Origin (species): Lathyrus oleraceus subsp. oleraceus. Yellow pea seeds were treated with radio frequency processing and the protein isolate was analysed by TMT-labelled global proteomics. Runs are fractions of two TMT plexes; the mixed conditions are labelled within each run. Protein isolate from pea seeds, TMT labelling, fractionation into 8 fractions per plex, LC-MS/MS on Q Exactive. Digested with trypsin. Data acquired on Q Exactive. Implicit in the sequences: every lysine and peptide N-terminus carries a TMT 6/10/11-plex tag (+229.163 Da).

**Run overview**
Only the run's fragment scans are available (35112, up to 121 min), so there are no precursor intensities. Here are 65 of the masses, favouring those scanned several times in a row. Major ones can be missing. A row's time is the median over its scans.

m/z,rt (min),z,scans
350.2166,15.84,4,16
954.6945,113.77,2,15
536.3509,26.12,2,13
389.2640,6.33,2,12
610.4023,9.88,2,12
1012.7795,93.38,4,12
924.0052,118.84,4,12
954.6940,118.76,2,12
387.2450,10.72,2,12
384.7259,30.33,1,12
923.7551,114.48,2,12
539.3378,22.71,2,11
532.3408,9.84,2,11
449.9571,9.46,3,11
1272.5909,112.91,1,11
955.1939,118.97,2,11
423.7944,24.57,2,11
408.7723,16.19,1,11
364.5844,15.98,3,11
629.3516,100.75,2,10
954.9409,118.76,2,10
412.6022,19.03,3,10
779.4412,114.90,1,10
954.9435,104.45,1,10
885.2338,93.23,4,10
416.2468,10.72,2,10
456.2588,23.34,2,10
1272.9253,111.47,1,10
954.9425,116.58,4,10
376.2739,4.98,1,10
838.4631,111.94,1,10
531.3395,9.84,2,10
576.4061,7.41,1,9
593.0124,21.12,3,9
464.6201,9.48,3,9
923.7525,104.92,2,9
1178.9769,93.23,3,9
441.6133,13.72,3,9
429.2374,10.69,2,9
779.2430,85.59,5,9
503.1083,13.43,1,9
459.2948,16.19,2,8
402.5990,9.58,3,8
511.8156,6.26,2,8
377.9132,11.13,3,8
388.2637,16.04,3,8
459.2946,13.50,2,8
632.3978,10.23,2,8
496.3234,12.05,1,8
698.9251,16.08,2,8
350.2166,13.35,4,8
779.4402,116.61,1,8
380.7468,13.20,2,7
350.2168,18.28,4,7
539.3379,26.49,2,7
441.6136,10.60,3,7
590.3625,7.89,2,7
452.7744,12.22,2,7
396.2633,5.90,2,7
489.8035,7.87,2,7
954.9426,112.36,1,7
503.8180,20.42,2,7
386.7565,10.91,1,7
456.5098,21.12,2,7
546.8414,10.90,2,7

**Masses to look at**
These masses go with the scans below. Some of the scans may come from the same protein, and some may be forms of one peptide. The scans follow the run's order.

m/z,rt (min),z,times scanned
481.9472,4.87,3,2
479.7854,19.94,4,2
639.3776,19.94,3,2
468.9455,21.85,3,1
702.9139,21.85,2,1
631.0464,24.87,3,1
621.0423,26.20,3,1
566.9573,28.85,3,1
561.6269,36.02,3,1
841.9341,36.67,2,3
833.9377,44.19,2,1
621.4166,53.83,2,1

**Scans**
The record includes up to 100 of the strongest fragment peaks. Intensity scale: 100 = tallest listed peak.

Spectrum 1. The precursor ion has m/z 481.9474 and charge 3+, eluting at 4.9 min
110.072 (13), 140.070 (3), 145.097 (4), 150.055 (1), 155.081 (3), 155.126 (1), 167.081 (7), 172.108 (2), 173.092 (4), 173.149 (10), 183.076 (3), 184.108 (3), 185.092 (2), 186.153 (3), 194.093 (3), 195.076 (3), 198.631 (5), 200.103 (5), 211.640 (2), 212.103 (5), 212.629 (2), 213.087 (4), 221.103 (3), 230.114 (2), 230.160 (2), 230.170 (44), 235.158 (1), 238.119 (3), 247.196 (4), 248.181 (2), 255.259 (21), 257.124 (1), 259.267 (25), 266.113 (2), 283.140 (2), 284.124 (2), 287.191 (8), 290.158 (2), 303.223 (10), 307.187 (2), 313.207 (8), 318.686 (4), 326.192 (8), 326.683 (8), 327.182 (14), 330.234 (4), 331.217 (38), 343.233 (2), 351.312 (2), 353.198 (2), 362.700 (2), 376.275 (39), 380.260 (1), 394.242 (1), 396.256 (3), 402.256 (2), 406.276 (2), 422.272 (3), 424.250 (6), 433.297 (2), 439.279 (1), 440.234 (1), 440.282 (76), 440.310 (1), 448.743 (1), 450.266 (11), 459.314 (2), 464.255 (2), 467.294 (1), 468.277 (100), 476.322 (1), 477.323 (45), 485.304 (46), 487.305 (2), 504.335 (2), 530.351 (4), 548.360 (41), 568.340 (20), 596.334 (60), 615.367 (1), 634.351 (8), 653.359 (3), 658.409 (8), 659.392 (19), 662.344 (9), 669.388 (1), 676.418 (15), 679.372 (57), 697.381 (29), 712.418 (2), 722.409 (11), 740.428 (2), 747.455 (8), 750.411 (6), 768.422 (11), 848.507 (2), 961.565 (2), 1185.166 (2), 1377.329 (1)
Ions assigned: 376.28 -> y1 +K | 477.32 -> y2 +T | 548.36 -> y3 +A | 676.42 -> y4 +Q | 747.46 -> y5 +A | 848.51 -> y6 +T | 326.19 -> y7³⁺ +Q | 331.22 -> b1 +T | 468.28 -> b2 +H | 596.33 -> b3 +Q | 697.38 -> b4 +T | 768.42 -> b5 +A | 448.74 -> b6²⁺ +Q | 459.31 -> y2-H2O | 230.16 -> y2-H2O²⁺ | 530.35 -> y3-H2O | 658.41 -> y4-H2O | 659.39 -> y4-NH3 | 450.27 -> b2-H2O | 290.16 -> b3-NH3²⁺ | 679.37 -> b4-H2O | 750.41 -> b5-H2O | 440.23 -> b6-NH3²⁺ | 303.22 -> a1 | 440.28 -> a2 | 568.34 -> a3 | 669.39 -> a4 | 740.43 -> a5 | 145.10 -> int. TA-CO | 155.08 -> int. TA-H2O | 172.11 -> int. AQ-CO | 173.09 -> int. TA | 200.10 -> int. AQ | 212.10 -> int. QT-H2O | 230.11 -> int. QT | 110.07 -> Imm-H | 230.17 -> tag ion
Interpretation: THQTAQATK
Certainty: very high
Source protein: Uncharacterized protein (KIW84_077064, A0A9D4W108)

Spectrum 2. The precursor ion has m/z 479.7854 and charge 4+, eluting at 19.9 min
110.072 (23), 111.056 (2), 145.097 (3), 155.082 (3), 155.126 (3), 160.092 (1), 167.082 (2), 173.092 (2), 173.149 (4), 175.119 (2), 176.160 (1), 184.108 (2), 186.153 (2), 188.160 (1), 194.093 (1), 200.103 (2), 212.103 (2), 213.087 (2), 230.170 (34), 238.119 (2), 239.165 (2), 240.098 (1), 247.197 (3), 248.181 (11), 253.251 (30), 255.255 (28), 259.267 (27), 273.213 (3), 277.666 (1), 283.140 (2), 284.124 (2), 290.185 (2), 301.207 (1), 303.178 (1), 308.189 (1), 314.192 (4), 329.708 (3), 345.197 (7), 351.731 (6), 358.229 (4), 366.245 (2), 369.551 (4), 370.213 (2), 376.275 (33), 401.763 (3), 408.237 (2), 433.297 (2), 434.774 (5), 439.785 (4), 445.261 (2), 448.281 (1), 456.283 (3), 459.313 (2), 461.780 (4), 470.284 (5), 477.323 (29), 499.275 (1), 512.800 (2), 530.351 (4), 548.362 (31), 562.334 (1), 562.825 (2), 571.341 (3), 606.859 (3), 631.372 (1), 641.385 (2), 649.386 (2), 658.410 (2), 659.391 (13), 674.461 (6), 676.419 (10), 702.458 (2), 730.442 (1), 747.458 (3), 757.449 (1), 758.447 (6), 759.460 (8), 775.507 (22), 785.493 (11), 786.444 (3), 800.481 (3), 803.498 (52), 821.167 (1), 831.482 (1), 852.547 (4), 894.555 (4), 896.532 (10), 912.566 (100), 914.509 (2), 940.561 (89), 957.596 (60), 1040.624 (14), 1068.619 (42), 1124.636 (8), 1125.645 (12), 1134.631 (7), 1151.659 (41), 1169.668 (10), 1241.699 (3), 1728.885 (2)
Against scan 1, the neutral mass is about 472.29 Da heavier. Shared peaks include scan 1's y1, y2, y3, y4 and y5. Moved by the same mass: scan 1's b1 to 803.50 (b3 here), b2 to 940.56 (b4 here), b3 to 1068.62 (b5 here), b4 to 1169.67 (b6 here).
Ions assigned: 376.28 -> y1 +K | 477.32 -> y2 +T | 239.17 -> y2²⁺ | 548.36 -> y3 +A | 676.42 -> y4 +Q | 747.46 -> y5 +A | 345.20 -> b1 +D | 702.46 -> b2 +K | 351.73 -> b2²⁺ | 803.50 -> b3 +T | 940.56 -> b4 +H | 314.19 -> b4³⁺ | 1068.62 -> b5 +Q | 1169.67 -> b6 +T | 459.31 -> y2-H2O | 530.35 -> y3-H2O | 658.41 -> y4-H2O | 659.39 -> y4-NH3 | 329.71 -> y4-H2O²⁺ | 831.48 -> y6-NH3 | 785.49 -> b3-H2O | 461.78 -> b4-H2O²⁺ | 1151.66 -> b6-H2O | 674.46 -> a2 | 775.51 -> a3 | 912.57 -> a4 | 1040.62 -> a5 | 145.10 -> int. TA-CO | 155.08 -> int. TA-H2O | 173.09 -> int. TA | 200.10 -> int. AQ | 110.07 -> Imm-H | 230.17 -> tag ion
Interpretation: DKTHQTAQATK
Certainty: very high
Source protein: Uncharacterized protein (KIW84_077064, A0A9D4W108)

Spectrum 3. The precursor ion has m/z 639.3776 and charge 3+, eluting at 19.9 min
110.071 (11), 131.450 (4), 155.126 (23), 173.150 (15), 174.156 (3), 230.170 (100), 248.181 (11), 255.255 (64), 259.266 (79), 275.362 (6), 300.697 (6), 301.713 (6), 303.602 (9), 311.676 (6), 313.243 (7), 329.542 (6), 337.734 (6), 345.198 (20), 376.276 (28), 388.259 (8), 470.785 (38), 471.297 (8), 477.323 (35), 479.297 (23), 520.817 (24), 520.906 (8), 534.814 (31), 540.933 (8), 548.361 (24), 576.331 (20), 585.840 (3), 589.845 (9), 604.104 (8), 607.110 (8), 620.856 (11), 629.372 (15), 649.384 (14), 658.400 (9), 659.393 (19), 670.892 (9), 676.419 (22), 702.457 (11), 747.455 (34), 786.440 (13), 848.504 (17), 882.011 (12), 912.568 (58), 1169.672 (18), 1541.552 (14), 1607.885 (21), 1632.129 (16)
The same neutral mass as scan 2, at another charge and at about the same time. The peaks in common include scan 2's b1, b2, b6, y1, y2, y3, y4 and y5.
Ions assigned: 376.28 -> y1 +K | 477.32 -> y2 +T | 548.36 -> y3 +A | 676.42 -> y4 +Q | 747.46 -> y5 +A | 848.50 -> y6 +T | 345.20 -> b1 +D | 702.46 -> b2 +K | 470.79 -> b4²⁺ +TH | 534.81 -> b5²⁺ +Q | 1169.67 -> b6 +T | 620.86 -> b7²⁺ +A | 659.39 -> y4-NH3 | 576.33 -> b6-H2O²⁺ | 110.07 -> Imm-H | 230.17 -> tag ion
Interpretation: DKTHQTAQATK
Certainty: very high
Source protein: Uncharacterized protein (KIW84_077064, A0A9D4W108)

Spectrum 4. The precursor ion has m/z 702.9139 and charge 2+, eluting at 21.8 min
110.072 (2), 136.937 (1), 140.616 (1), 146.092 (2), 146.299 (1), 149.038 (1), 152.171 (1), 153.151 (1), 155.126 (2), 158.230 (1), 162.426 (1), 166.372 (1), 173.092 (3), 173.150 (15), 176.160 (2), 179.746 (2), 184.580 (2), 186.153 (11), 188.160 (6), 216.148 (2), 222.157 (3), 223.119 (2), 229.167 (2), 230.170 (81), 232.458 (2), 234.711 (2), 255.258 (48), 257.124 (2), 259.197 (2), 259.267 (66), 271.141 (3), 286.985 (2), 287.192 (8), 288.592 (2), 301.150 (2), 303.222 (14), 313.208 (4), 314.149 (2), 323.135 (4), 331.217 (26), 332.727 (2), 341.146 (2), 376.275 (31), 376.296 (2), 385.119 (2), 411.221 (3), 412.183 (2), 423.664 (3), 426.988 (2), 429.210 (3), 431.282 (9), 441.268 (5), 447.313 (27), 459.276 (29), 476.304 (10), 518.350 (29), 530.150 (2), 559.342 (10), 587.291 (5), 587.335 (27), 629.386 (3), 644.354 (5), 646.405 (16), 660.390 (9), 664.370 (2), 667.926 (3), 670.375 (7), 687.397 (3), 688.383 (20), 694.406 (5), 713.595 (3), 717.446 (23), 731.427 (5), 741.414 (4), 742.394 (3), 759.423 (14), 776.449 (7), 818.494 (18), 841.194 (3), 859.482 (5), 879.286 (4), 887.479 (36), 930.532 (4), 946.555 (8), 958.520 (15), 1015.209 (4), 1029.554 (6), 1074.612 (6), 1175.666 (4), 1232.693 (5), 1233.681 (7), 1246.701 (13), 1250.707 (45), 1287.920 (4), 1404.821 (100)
Ions assigned: 376.28 -> y1 +K | 447.31 -> y2 +A | 518.35 -> y3 +A | 646.41 -> y4 +Q | 717.45 -> y5 +A | 818.49 -> y6 +T | 946.56 -> y7 +Q | 1074.61 -> y8 +Q | 331.22 -> b1 +T | 459.28 -> b2 +Q | 587.34 -> b3 +Q | 688.38 -> b4 +T | 759.42 -> b5 +A | 887.48 -> b6 +Q | 958.52 -> b7 +A | 1029.55 -> b8 +A | 629.39 -> y4-NH3 | 441.27 -> b2-H2O | 670.38 -> b4-H2O | 741.41 -> b5-H2O | 742.39 -> b5-NH3 | 303.22 -> a1 | 431.28 -> a2 | 559.34 -> a3 | 660.39 -> a4 | 731.43 -> a5 | 859.48 -> a6 | 694.41 -> precursor-NH3²⁺ | 1404.82 -> precursor | 173.09 -> int. TA | 257.12 -> int. QQ | 271.14 -> int. AQA | 301.15 -> int. QTA | 429.21 -> int. QQTA | 230.17 -> tag ion
Interpretation: TQQTAQAAK
Certainty: very high
Source protein: Uncharacterized protein (KIW84_077064, A0A9D4W108)

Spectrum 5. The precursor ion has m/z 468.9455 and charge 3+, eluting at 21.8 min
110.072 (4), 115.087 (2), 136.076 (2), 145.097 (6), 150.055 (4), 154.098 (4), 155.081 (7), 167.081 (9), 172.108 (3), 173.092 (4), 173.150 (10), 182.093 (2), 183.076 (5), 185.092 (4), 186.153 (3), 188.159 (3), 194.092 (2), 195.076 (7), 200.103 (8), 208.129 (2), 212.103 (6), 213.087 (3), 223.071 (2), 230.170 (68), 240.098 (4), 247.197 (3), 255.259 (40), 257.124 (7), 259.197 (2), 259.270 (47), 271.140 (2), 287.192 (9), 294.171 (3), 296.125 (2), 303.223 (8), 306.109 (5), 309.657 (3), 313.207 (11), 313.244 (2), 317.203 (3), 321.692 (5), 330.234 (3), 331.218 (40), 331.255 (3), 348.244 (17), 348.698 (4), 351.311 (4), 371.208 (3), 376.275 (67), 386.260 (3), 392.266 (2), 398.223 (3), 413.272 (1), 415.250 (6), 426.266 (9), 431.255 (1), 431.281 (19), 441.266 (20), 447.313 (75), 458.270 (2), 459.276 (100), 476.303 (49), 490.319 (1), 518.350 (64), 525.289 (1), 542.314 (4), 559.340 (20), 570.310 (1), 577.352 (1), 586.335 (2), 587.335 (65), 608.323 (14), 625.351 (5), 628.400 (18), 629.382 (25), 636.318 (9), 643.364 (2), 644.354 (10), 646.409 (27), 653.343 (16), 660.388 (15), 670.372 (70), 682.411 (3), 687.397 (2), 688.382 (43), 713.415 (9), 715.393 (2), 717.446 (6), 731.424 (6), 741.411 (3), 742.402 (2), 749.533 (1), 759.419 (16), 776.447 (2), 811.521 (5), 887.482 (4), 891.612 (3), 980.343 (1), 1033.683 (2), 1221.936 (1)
The same neutral mass as scan 4, in a different charge state and at about the same time. The peaks in common include scan 4's b4, b5, b6, y1, y2, y3, y4 and y5.
Ions assigned: 376.28 -> y1 +K | 447.31 -> y2 +A | 518.35 -> y3 +A | 646.41 -> y4 +Q | 717.45 -> y5 +A | 331.22 -> b1 +T | 459.28 -> b2 +Q | 587.34 -> b3 +Q | 688.38 -> b4 +T | 759.42 -> b5 +A | 887.48 -> b6 +Q | 628.40 -> y4-H2O | 629.38 -> y4-NH3 | 441.27 -> b2-H2O | 570.31 -> b3-NH3 | 670.37 -> b4-H2O | 741.41 -> b5-H2O | 303.22 -> a1 | 431.28 -> a2 | 559.34 -> a3 | 660.39 -> a4 | 731.42 -> a5 | 145.10 -> int. TA-CO | 155.08 -> int. TA-H2O | 172.11 -> int. AQ-CO | 173.09 -> int. TA | 200.10 -> int. AQ | 257.12 -> int. QQ | 271.14 -> int. AQA | 230.17 -> tag ion
Interpretation: TQQTAQAAK
Certainty: very high
Source protein: Uncharacterized protein (KIW84_077064, A0A9D4W108)

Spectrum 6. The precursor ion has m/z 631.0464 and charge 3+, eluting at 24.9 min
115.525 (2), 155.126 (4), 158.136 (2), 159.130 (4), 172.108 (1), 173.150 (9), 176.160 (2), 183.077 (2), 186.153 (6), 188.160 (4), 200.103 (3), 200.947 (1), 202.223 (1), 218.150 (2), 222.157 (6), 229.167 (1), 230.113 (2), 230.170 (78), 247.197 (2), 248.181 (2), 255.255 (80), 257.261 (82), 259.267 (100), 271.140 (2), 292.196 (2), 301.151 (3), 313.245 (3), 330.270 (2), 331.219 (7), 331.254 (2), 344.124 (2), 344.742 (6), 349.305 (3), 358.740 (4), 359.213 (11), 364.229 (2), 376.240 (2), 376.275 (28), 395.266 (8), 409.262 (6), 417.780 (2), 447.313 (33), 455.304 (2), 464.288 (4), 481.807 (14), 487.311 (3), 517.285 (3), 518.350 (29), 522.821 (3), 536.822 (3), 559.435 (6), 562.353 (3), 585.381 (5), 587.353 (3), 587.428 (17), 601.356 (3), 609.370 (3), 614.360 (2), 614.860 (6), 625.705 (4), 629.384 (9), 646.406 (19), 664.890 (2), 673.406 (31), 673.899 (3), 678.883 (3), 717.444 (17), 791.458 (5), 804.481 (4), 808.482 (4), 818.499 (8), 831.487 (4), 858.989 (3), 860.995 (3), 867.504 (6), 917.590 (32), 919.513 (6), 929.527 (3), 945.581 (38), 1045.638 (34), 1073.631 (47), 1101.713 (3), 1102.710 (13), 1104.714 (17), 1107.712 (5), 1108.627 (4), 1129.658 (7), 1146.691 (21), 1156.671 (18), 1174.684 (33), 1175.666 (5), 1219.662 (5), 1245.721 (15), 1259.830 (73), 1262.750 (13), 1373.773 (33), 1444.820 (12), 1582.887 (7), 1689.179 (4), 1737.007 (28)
Compared with scan 5, this peptide measures about 486.30 Da heavier. Recurring here: that scan's y1, y2, y3, y4 and y5. Moved by the same mass: that scan's b2 to 945.58 (b4 here), b3 to 1073.63 (b5 here), b4 to 1174.68 (b6 here), b5 to 1245.72 (b7 here), b6 to 1373.77 (b8 here).
Ions assigned: 376.28 -> y1 +K | 447.31 -> y2 +A | 518.35 -> y3 +A | 646.41 -> y4 +Q | 717.44 -> y5 +A | 818.50 -> y6 +T | 1175.67 -> y9 +TQQ | 359.21 -> b1 +E | 358.74 -> b2²⁺ +K | 409.26 -> b3²⁺ +T | 945.58 -> b4 +Q | 1073.63 -> b5 +Q | 1174.68 -> b6 +T | 1245.72 -> b7 +A | 1373.77 -> b8 +Q | 1444.82 -> b9 +A | 629.38 -> y4-NH3 | 929.53 -> y7-NH3 | 464.29 -> b4-H2O²⁺ | 1156.67 -> b6-H2O | 614.36 -> b7-H2O²⁺ | 678.88 -> b8-NH3²⁺ | 331.22 -> a1 | 1045.64 -> a5 | 1146.69 -> a6 | 271.14 -> int. AQA | 301.15 -> int. QTA | 230.17 -> tag ion
Interpretation: EKTQQTAQAAK
Certainty: very high
Source protein: Uncharacterized protein (KIW84_077064, A0A9D4W108)

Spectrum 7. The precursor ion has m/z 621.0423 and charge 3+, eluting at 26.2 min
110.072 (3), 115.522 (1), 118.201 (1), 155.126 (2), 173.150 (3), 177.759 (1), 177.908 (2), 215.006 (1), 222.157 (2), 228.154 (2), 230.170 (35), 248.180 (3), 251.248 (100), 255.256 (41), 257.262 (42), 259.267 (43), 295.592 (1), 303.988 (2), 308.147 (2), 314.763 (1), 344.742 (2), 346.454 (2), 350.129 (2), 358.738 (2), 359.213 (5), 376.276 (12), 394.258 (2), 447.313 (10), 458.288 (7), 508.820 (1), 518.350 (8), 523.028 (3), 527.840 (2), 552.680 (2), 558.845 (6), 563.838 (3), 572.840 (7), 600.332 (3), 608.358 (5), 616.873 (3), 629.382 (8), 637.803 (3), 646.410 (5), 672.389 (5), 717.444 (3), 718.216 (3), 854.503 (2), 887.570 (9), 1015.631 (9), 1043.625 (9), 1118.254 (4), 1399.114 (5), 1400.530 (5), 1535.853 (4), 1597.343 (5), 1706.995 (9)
Ions assigned: 376.28 -> y1 +K | 447.31 -> y2 +A | 518.35 -> y3 +A | 646.41 -> y4 +Q | 717.44 -> y5 +A | 359.21 -> b1 +E | 358.74 -> b2²⁺ +K | 394.26 -> b3²⁺ +A | 458.29 -> b4²⁺ +Q | 1043.63 -> b5 +Q | 572.84 -> b6²⁺ +T | 608.36 -> b7²⁺ +A | 672.39 -> b8²⁺ +Q | 629.38 -> y4-NH3 | 563.84 -> b6-H2O²⁺ | 1015.63 -> a5 | 230.17 -> tag ion
Interpretation: EKAQQTAQAAK
Certainty: very high
Source protein: Uncharacterized protein (KIW84_077064, A0A9D4W108)

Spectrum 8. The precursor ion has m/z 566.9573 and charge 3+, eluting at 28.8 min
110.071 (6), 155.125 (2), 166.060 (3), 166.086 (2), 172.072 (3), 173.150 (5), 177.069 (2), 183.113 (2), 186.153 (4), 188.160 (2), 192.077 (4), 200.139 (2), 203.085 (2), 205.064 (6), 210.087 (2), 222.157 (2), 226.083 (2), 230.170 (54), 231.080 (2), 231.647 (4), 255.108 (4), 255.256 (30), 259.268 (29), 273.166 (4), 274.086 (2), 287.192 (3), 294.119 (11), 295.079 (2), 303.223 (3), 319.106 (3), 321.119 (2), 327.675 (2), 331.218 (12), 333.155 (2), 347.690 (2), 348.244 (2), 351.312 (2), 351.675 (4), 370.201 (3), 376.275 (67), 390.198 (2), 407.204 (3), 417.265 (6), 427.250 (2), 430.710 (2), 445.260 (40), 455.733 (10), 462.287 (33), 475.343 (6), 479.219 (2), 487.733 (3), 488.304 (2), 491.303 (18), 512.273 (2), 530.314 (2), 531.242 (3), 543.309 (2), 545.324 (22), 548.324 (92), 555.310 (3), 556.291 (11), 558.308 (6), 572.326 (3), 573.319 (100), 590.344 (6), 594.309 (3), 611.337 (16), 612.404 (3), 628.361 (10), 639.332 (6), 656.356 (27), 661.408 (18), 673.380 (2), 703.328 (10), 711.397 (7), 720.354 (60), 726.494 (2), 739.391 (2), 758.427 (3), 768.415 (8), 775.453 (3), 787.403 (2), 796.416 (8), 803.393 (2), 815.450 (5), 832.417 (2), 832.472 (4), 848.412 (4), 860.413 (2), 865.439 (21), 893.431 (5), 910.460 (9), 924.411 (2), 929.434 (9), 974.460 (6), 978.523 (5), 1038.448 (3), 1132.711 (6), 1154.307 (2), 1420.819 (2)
Ions assigned: 376.28 -> y1 +K | 491.30 -> y2 +D | 548.32 -> y3 +G | 661.41 -> y4 +I | 775.45 -> y5 +N | 832.47 -> y6 +G | 331.22 -> b1 +T | 445.26 -> b2 +N | 573.32 -> b3 +Q | 720.35 -> b4 +M[Oxidation] | 924.41 -> b6 +M[Oxidation]G | 1038.45 -> b7 +N | 530.31 -> y3-H2O | 758.43 -> y5-NH3 | 815.45 -> y6-NH3 | 427.25 -> b2-H2O | 555.31 -> b3-H2O | 556.29 -> b3-NH3 | 656.36 -> b4-CH4SO | 703.33 -> b4-NH3 | 803.39 -> b5-CH4SO | 860.41 -> b6-CH4SO | 974.46 -> b7-CH4SO | 303.22 -> a1 | 417.27 -> a2 | 545.32 -> a3 | 172.07 -> int. GN | 177.07 -> int. M[Oxidation]G-CO | 205.06 -> int. M[Oxidation]G | 295.08 -> int. M[Oxidation]M[Oxidation] | 319.11 -> int. M[Oxidation]GN | 230.17 -> tag ion
Interpretation: TNQM[Oxidation]M[Oxidation]GNIGDK
Certainty: very high
Source protein: Uncharacterized protein (KIW84_077064, A0A9D4W108)

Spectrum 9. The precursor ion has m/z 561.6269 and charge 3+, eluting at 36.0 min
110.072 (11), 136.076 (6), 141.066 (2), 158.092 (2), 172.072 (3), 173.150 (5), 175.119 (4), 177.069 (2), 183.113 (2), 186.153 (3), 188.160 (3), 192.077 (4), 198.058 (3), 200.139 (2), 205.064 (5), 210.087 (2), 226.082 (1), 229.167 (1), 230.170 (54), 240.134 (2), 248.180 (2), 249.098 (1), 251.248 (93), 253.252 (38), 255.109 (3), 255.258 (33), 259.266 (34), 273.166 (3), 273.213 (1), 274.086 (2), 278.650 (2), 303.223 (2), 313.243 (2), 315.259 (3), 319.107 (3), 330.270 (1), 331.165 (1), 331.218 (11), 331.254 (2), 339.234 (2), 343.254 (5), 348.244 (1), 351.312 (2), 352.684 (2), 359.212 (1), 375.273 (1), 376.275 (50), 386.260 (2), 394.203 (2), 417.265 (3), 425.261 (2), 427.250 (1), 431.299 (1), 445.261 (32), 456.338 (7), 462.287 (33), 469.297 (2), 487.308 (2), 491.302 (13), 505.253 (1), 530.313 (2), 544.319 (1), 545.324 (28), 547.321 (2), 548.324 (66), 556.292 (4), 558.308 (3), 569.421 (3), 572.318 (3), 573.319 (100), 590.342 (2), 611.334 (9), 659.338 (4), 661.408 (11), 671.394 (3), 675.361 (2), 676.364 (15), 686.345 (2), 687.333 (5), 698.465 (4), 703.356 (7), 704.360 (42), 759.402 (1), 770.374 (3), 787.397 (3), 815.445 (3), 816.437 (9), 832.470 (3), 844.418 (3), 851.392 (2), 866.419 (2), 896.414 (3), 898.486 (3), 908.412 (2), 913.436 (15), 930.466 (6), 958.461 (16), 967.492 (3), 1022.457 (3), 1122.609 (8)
Compared with scan 8, this peptide measures about 15.99 Da lighter. Recurring here: scan 8's b1, b2, b3, y1, y2, y3, y4 and y6. Moved by the same mass: scan 8's b4 to 704.36, b6 to 908.41, b7 to 1022.46.
Ions assigned: 376.28 -> y1 +K | 491.30 -> y2 +D | 548.32 -> y3 +G | 661.41 -> y4 +I | 832.47 -> y6 +GN | 331.22 -> b1 +T | 445.26 -> b2 +N | 573.32 -> b3 +Q | 704.36 -> b4 +M | 851.39 -> b5 +M[Oxidation] | 908.41 -> b6 +G | 1022.46 -> b7 +N | 530.31 -> y3-H2O | 815.45 -> y6-NH3 | 427.25 -> b2-H2O | 556.29 -> b3-NH3 | 686.35 -> b4-H2O | 687.33 -> b4-NH3 | 787.40 -> b5-CH4SO | 844.42 -> b6-CH4SO | 958.46 -> b7-CH4SO | 303.22 -> a1 | 417.27 -> a2 | 545.32 -> a3 | 676.36 -> a4 | 172.07 -> int. GN | 177.07 -> int. M[Oxidation]G-CO | 205.06 -> int. M[Oxidation]G | 319.11 -> int. M[Oxidation]GN | 230.17 -> tag ion
Interpretation: TNQMM[Oxidation]GNIGDK
Certainty: very high
Source protein: Uncharacterized protein (KIW84_077064, A0A9D4W108)

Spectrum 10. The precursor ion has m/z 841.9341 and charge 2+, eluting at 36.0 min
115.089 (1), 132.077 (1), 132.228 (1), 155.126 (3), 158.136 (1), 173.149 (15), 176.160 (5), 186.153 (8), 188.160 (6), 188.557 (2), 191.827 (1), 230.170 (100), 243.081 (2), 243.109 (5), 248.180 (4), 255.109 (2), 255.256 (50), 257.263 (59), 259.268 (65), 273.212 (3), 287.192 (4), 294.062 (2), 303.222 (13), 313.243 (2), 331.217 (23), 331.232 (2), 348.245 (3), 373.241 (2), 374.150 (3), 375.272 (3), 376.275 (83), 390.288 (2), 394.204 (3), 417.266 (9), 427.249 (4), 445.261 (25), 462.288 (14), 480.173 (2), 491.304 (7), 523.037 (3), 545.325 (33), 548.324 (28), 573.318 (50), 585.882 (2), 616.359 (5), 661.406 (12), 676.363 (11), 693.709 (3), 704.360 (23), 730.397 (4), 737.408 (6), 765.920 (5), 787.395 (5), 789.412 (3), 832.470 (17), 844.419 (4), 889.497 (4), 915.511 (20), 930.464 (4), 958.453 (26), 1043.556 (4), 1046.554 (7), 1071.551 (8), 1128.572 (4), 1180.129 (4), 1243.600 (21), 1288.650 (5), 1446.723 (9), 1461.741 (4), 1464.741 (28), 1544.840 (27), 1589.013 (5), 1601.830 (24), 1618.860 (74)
Same neutral mass as scan 9, at another charge and at about the same time. Recurring here: that scan's b2, b3, b4, y1, y2, y3, y4 and y6.
Ions assigned: 376.28 -> y1 +K | 491.30 -> y2 +D | 548.32 -> y3 +G | 661.41 -> y4 +I | 832.47 -> y6 +GN | 331.22 -> b1 +T | 445.26 -> b2 +N | 573.32 -> b3 +Q | 704.36 -> b4 +M | 915.51 -> y7-CH4SO | 1046.55 -> y8-CH4SO | 1288.65 -> y10-CH4SO | 427.25 -> b2-H2O | 787.40 -> b5-CH4SO | 844.42 -> b6-CH4SO | 1071.55 -> b8-CH4SO | 1128.57 -> b9-CH4SO | 1243.60 -> b10-CH4SO | 303.22 -> a1 | 417.27 -> a2 | 545.33 -> a3 | 676.36 -> a4 | 374.15 -> int. NQM | 230.17 -> tag ion
Interpretation: TNQMM[Oxidation]GNIGDK
Certainty: very high
Source protein: Uncharacterized protein (KIW84_077064, A0A9D4W108)

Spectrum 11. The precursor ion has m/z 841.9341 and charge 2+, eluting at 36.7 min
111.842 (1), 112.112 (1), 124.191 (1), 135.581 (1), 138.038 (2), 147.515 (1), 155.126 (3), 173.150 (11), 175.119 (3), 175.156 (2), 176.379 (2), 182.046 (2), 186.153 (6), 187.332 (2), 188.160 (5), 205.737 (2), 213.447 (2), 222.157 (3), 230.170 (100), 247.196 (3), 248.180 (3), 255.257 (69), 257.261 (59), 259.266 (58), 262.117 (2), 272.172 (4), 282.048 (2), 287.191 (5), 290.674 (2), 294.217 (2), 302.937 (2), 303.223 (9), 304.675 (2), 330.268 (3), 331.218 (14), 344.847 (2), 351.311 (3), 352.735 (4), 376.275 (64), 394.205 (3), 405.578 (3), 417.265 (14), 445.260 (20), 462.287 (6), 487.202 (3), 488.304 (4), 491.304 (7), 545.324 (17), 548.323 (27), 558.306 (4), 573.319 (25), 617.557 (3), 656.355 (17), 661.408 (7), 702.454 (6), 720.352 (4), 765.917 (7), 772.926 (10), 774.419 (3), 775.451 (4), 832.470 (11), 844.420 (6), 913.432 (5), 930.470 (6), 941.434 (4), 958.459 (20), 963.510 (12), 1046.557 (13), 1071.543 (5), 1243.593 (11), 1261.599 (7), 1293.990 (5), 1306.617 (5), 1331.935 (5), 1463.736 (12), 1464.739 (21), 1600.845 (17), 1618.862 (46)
The same precursor as scan 10. A modification may sit on another residue here, which would move the fragments between the two sites. Recurring here: that scan's b1, b2, b3, y1, y2, y3, y4 and y6.
Ions assigned: 376.28 -> y1 +K | 491.30 -> y2 +D | 548.32 -> y3 +G | 661.41 -> y4 +I | 775.45 -> y5 +N | 832.47 -> y6 +G | 963.51 -> y7 +M | 331.22 -> b1 +T | 445.26 -> b2 +N | 573.32 -> b3 +Q | 720.35 -> b4 +M[Oxidation] | 656.36 -> b4-CH4SO | 844.42 -> b6-CH4SO | 958.46 -> b7-CH4SO | 1071.54 -> b8-CH4SO | 1243.59 -> b10-CH4SO | 303.22 -> a1 | 417.27 -> a2 | 545.32 -> a3 | 230.17 -> tag ion
Interpretation: TNQM[Oxidation]MGNIGDK
Certainty: very high
Source protein: Uncharacterized protein (KIW84_077064, A0A9D4W108)

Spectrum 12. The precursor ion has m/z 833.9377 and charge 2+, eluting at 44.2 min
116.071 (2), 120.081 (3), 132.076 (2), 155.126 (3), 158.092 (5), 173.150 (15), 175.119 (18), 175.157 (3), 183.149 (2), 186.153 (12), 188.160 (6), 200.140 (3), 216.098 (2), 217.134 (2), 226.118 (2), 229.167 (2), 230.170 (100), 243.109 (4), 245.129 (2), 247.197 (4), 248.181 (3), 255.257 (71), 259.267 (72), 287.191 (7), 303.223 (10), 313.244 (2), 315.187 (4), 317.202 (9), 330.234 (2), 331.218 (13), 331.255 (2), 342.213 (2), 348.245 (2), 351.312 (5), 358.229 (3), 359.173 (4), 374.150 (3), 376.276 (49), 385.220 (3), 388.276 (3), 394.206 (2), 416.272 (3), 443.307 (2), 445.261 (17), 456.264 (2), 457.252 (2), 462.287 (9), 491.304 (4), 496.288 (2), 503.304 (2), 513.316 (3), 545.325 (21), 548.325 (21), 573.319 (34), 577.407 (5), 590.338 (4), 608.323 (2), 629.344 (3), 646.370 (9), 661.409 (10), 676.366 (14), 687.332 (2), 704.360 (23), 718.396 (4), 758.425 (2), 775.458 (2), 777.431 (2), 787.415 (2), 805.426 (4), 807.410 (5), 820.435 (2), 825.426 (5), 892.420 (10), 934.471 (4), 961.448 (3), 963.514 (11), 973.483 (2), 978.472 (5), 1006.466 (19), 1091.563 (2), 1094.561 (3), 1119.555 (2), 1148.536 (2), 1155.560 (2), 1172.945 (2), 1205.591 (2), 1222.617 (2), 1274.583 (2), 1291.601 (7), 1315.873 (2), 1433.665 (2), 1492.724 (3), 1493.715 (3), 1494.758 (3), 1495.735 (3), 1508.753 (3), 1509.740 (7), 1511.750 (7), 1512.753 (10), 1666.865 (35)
Compared with scan 10, this peptide measures about 15.99 Da lighter. The peaks in common include that scan's b1, b2, b3, b4, y1, y2, y3 and y4.
Ions assigned: 376.28 -> y1 +K | 491.30 -> y2 +D | 548.33 -> y3 +G | 661.41 -> y4 +I | 775.46 -> y5 +N | 963.51 -> y7 +MG | 1094.56 -> y8 +M | 1222.62 -> y9 +Q | 331.22 -> b1 +T | 445.26 -> b2 +N | 573.32 -> b3 +Q | 704.36 -> b4 +M | 892.42 -> b6 +MG | 1006.47 -> b7 +N | 1119.56 -> b8 +I | 1291.60 -> b10 +GD | 758.43 -> y5-NH3 | 1205.59 -> y9-NH3 | 687.33 -> b4-NH3 | 1274.58 -> b10-NH3 | 303.22 -> a1 | 545.33 -> a3 | 676.37 -> a4 | 978.47 -> a7 | 825.43 -> precursor-NH3²⁺ | 1666.87 -> precursor | 374.15 -> int. NQM | 230.17 -> tag ion
Interpretation: TNQMMGNIGDK
Certainty: very high
Source protein: Uncharacterized protein (KIW84_077064, A0A9D4W108)

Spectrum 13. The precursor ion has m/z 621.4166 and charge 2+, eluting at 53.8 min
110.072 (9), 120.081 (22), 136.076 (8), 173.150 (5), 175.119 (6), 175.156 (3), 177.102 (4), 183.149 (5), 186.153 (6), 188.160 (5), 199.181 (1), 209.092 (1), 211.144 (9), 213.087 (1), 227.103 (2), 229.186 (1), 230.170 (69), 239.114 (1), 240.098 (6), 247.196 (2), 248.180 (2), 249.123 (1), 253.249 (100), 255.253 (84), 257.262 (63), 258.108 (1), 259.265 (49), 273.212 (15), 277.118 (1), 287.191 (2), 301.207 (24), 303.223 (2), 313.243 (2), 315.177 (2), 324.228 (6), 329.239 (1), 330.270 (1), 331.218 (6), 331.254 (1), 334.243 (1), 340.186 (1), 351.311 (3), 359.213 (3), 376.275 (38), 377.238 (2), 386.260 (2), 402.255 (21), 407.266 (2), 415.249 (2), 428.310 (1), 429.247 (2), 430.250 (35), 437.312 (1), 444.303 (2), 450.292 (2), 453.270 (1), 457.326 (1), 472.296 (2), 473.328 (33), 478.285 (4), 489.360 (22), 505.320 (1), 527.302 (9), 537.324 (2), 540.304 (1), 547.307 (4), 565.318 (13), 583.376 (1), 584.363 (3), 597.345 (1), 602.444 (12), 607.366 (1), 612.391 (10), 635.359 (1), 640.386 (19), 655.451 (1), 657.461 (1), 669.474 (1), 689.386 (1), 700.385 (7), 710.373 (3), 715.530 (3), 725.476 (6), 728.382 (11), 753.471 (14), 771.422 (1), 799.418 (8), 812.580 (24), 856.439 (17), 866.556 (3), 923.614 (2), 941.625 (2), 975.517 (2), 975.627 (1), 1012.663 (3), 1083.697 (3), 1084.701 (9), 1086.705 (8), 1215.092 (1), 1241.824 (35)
Ions assigned: 376.28 -> y1 +K | 489.36 -> y2 +L | 602.44 -> y3 +I | 715.53 -> y4 +L | 812.58 -> y5 +P | 941.63 -> y6 +E | 301.21 -> b1 +A | 430.25 -> b2 +E | 527.30 -> b3 +P | 640.39 -> b4 +L | 753.47 -> b5 +I | 866.56 -> b6 +L | 923.61 -> y6-H2O | 273.21 -> a1 | 402.26 -> a2 | 612.39 -> a4 | 725.48 -> a5 | 1241.82 -> precursor | 324.23 -> int. PLI | 340.19 -> int. EPL | 437.31 -> int. PLIL | 453.27 -> int. EPLI | 230.17 -> tag ion
Interpretation: AEPLILK
Certainty: low
Next best: AEPLLLK (low)
Mass alone cannot separate the I and L versions.
Source protein: Thioredoxin-like protein Clot (KIW84_055715, A0A9D4WYL1)

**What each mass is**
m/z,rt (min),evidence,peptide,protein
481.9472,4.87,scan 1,THQTAQATK,Uncharacterized protein (A0A9D4W108)
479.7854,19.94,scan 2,DKTHQTAQATK,Uncharacterized protein (A0A9D4W108)
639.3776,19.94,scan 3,DKTHQTAQATK,Uncharacterized protein (A0A9D4W108)
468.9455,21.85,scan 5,TQQTAQAAK,Uncharacterized protein (A0A9D4W108)
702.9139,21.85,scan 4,TQQTAQAAK,Uncharacterized protein (A0A9D4W108)
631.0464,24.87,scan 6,EKTQQTAQAAK,Uncharacterized protein (A0A9D4W108)
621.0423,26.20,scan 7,EKAQQTAQAAK,Uncharacterized protein (A0A9D4W108)
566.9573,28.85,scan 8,TNQM[Oxidation]M[Oxidation]GNIGDK,Uncharacterized protein (A0A9D4W108)
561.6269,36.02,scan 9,TNQMM[Oxidation]GNIGDK,Uncharacterized protein (A0A9D4W108)
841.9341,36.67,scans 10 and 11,TNQM[Oxidation]MGNIGDK,Uncharacterized protein (A0A9D4W108)
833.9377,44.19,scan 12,TNQMMGNIGDK,Uncharacterized protein (A0A9D4W108)
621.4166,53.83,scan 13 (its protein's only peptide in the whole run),AEPLILK (I or L uncertain),Thioredoxin-like protein Clot (A0A9D4WYL1) (rests on one peptide)

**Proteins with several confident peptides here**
- Scans 1, 2, 3, 4, 5, 6, 7, 8, 9, 10, 11 and 12: 6 peptides of Uncharacterized protein (KIW84_077064, A0A9D4W108). These scans cover residues 21-31 and 37-69 of its 144 residues.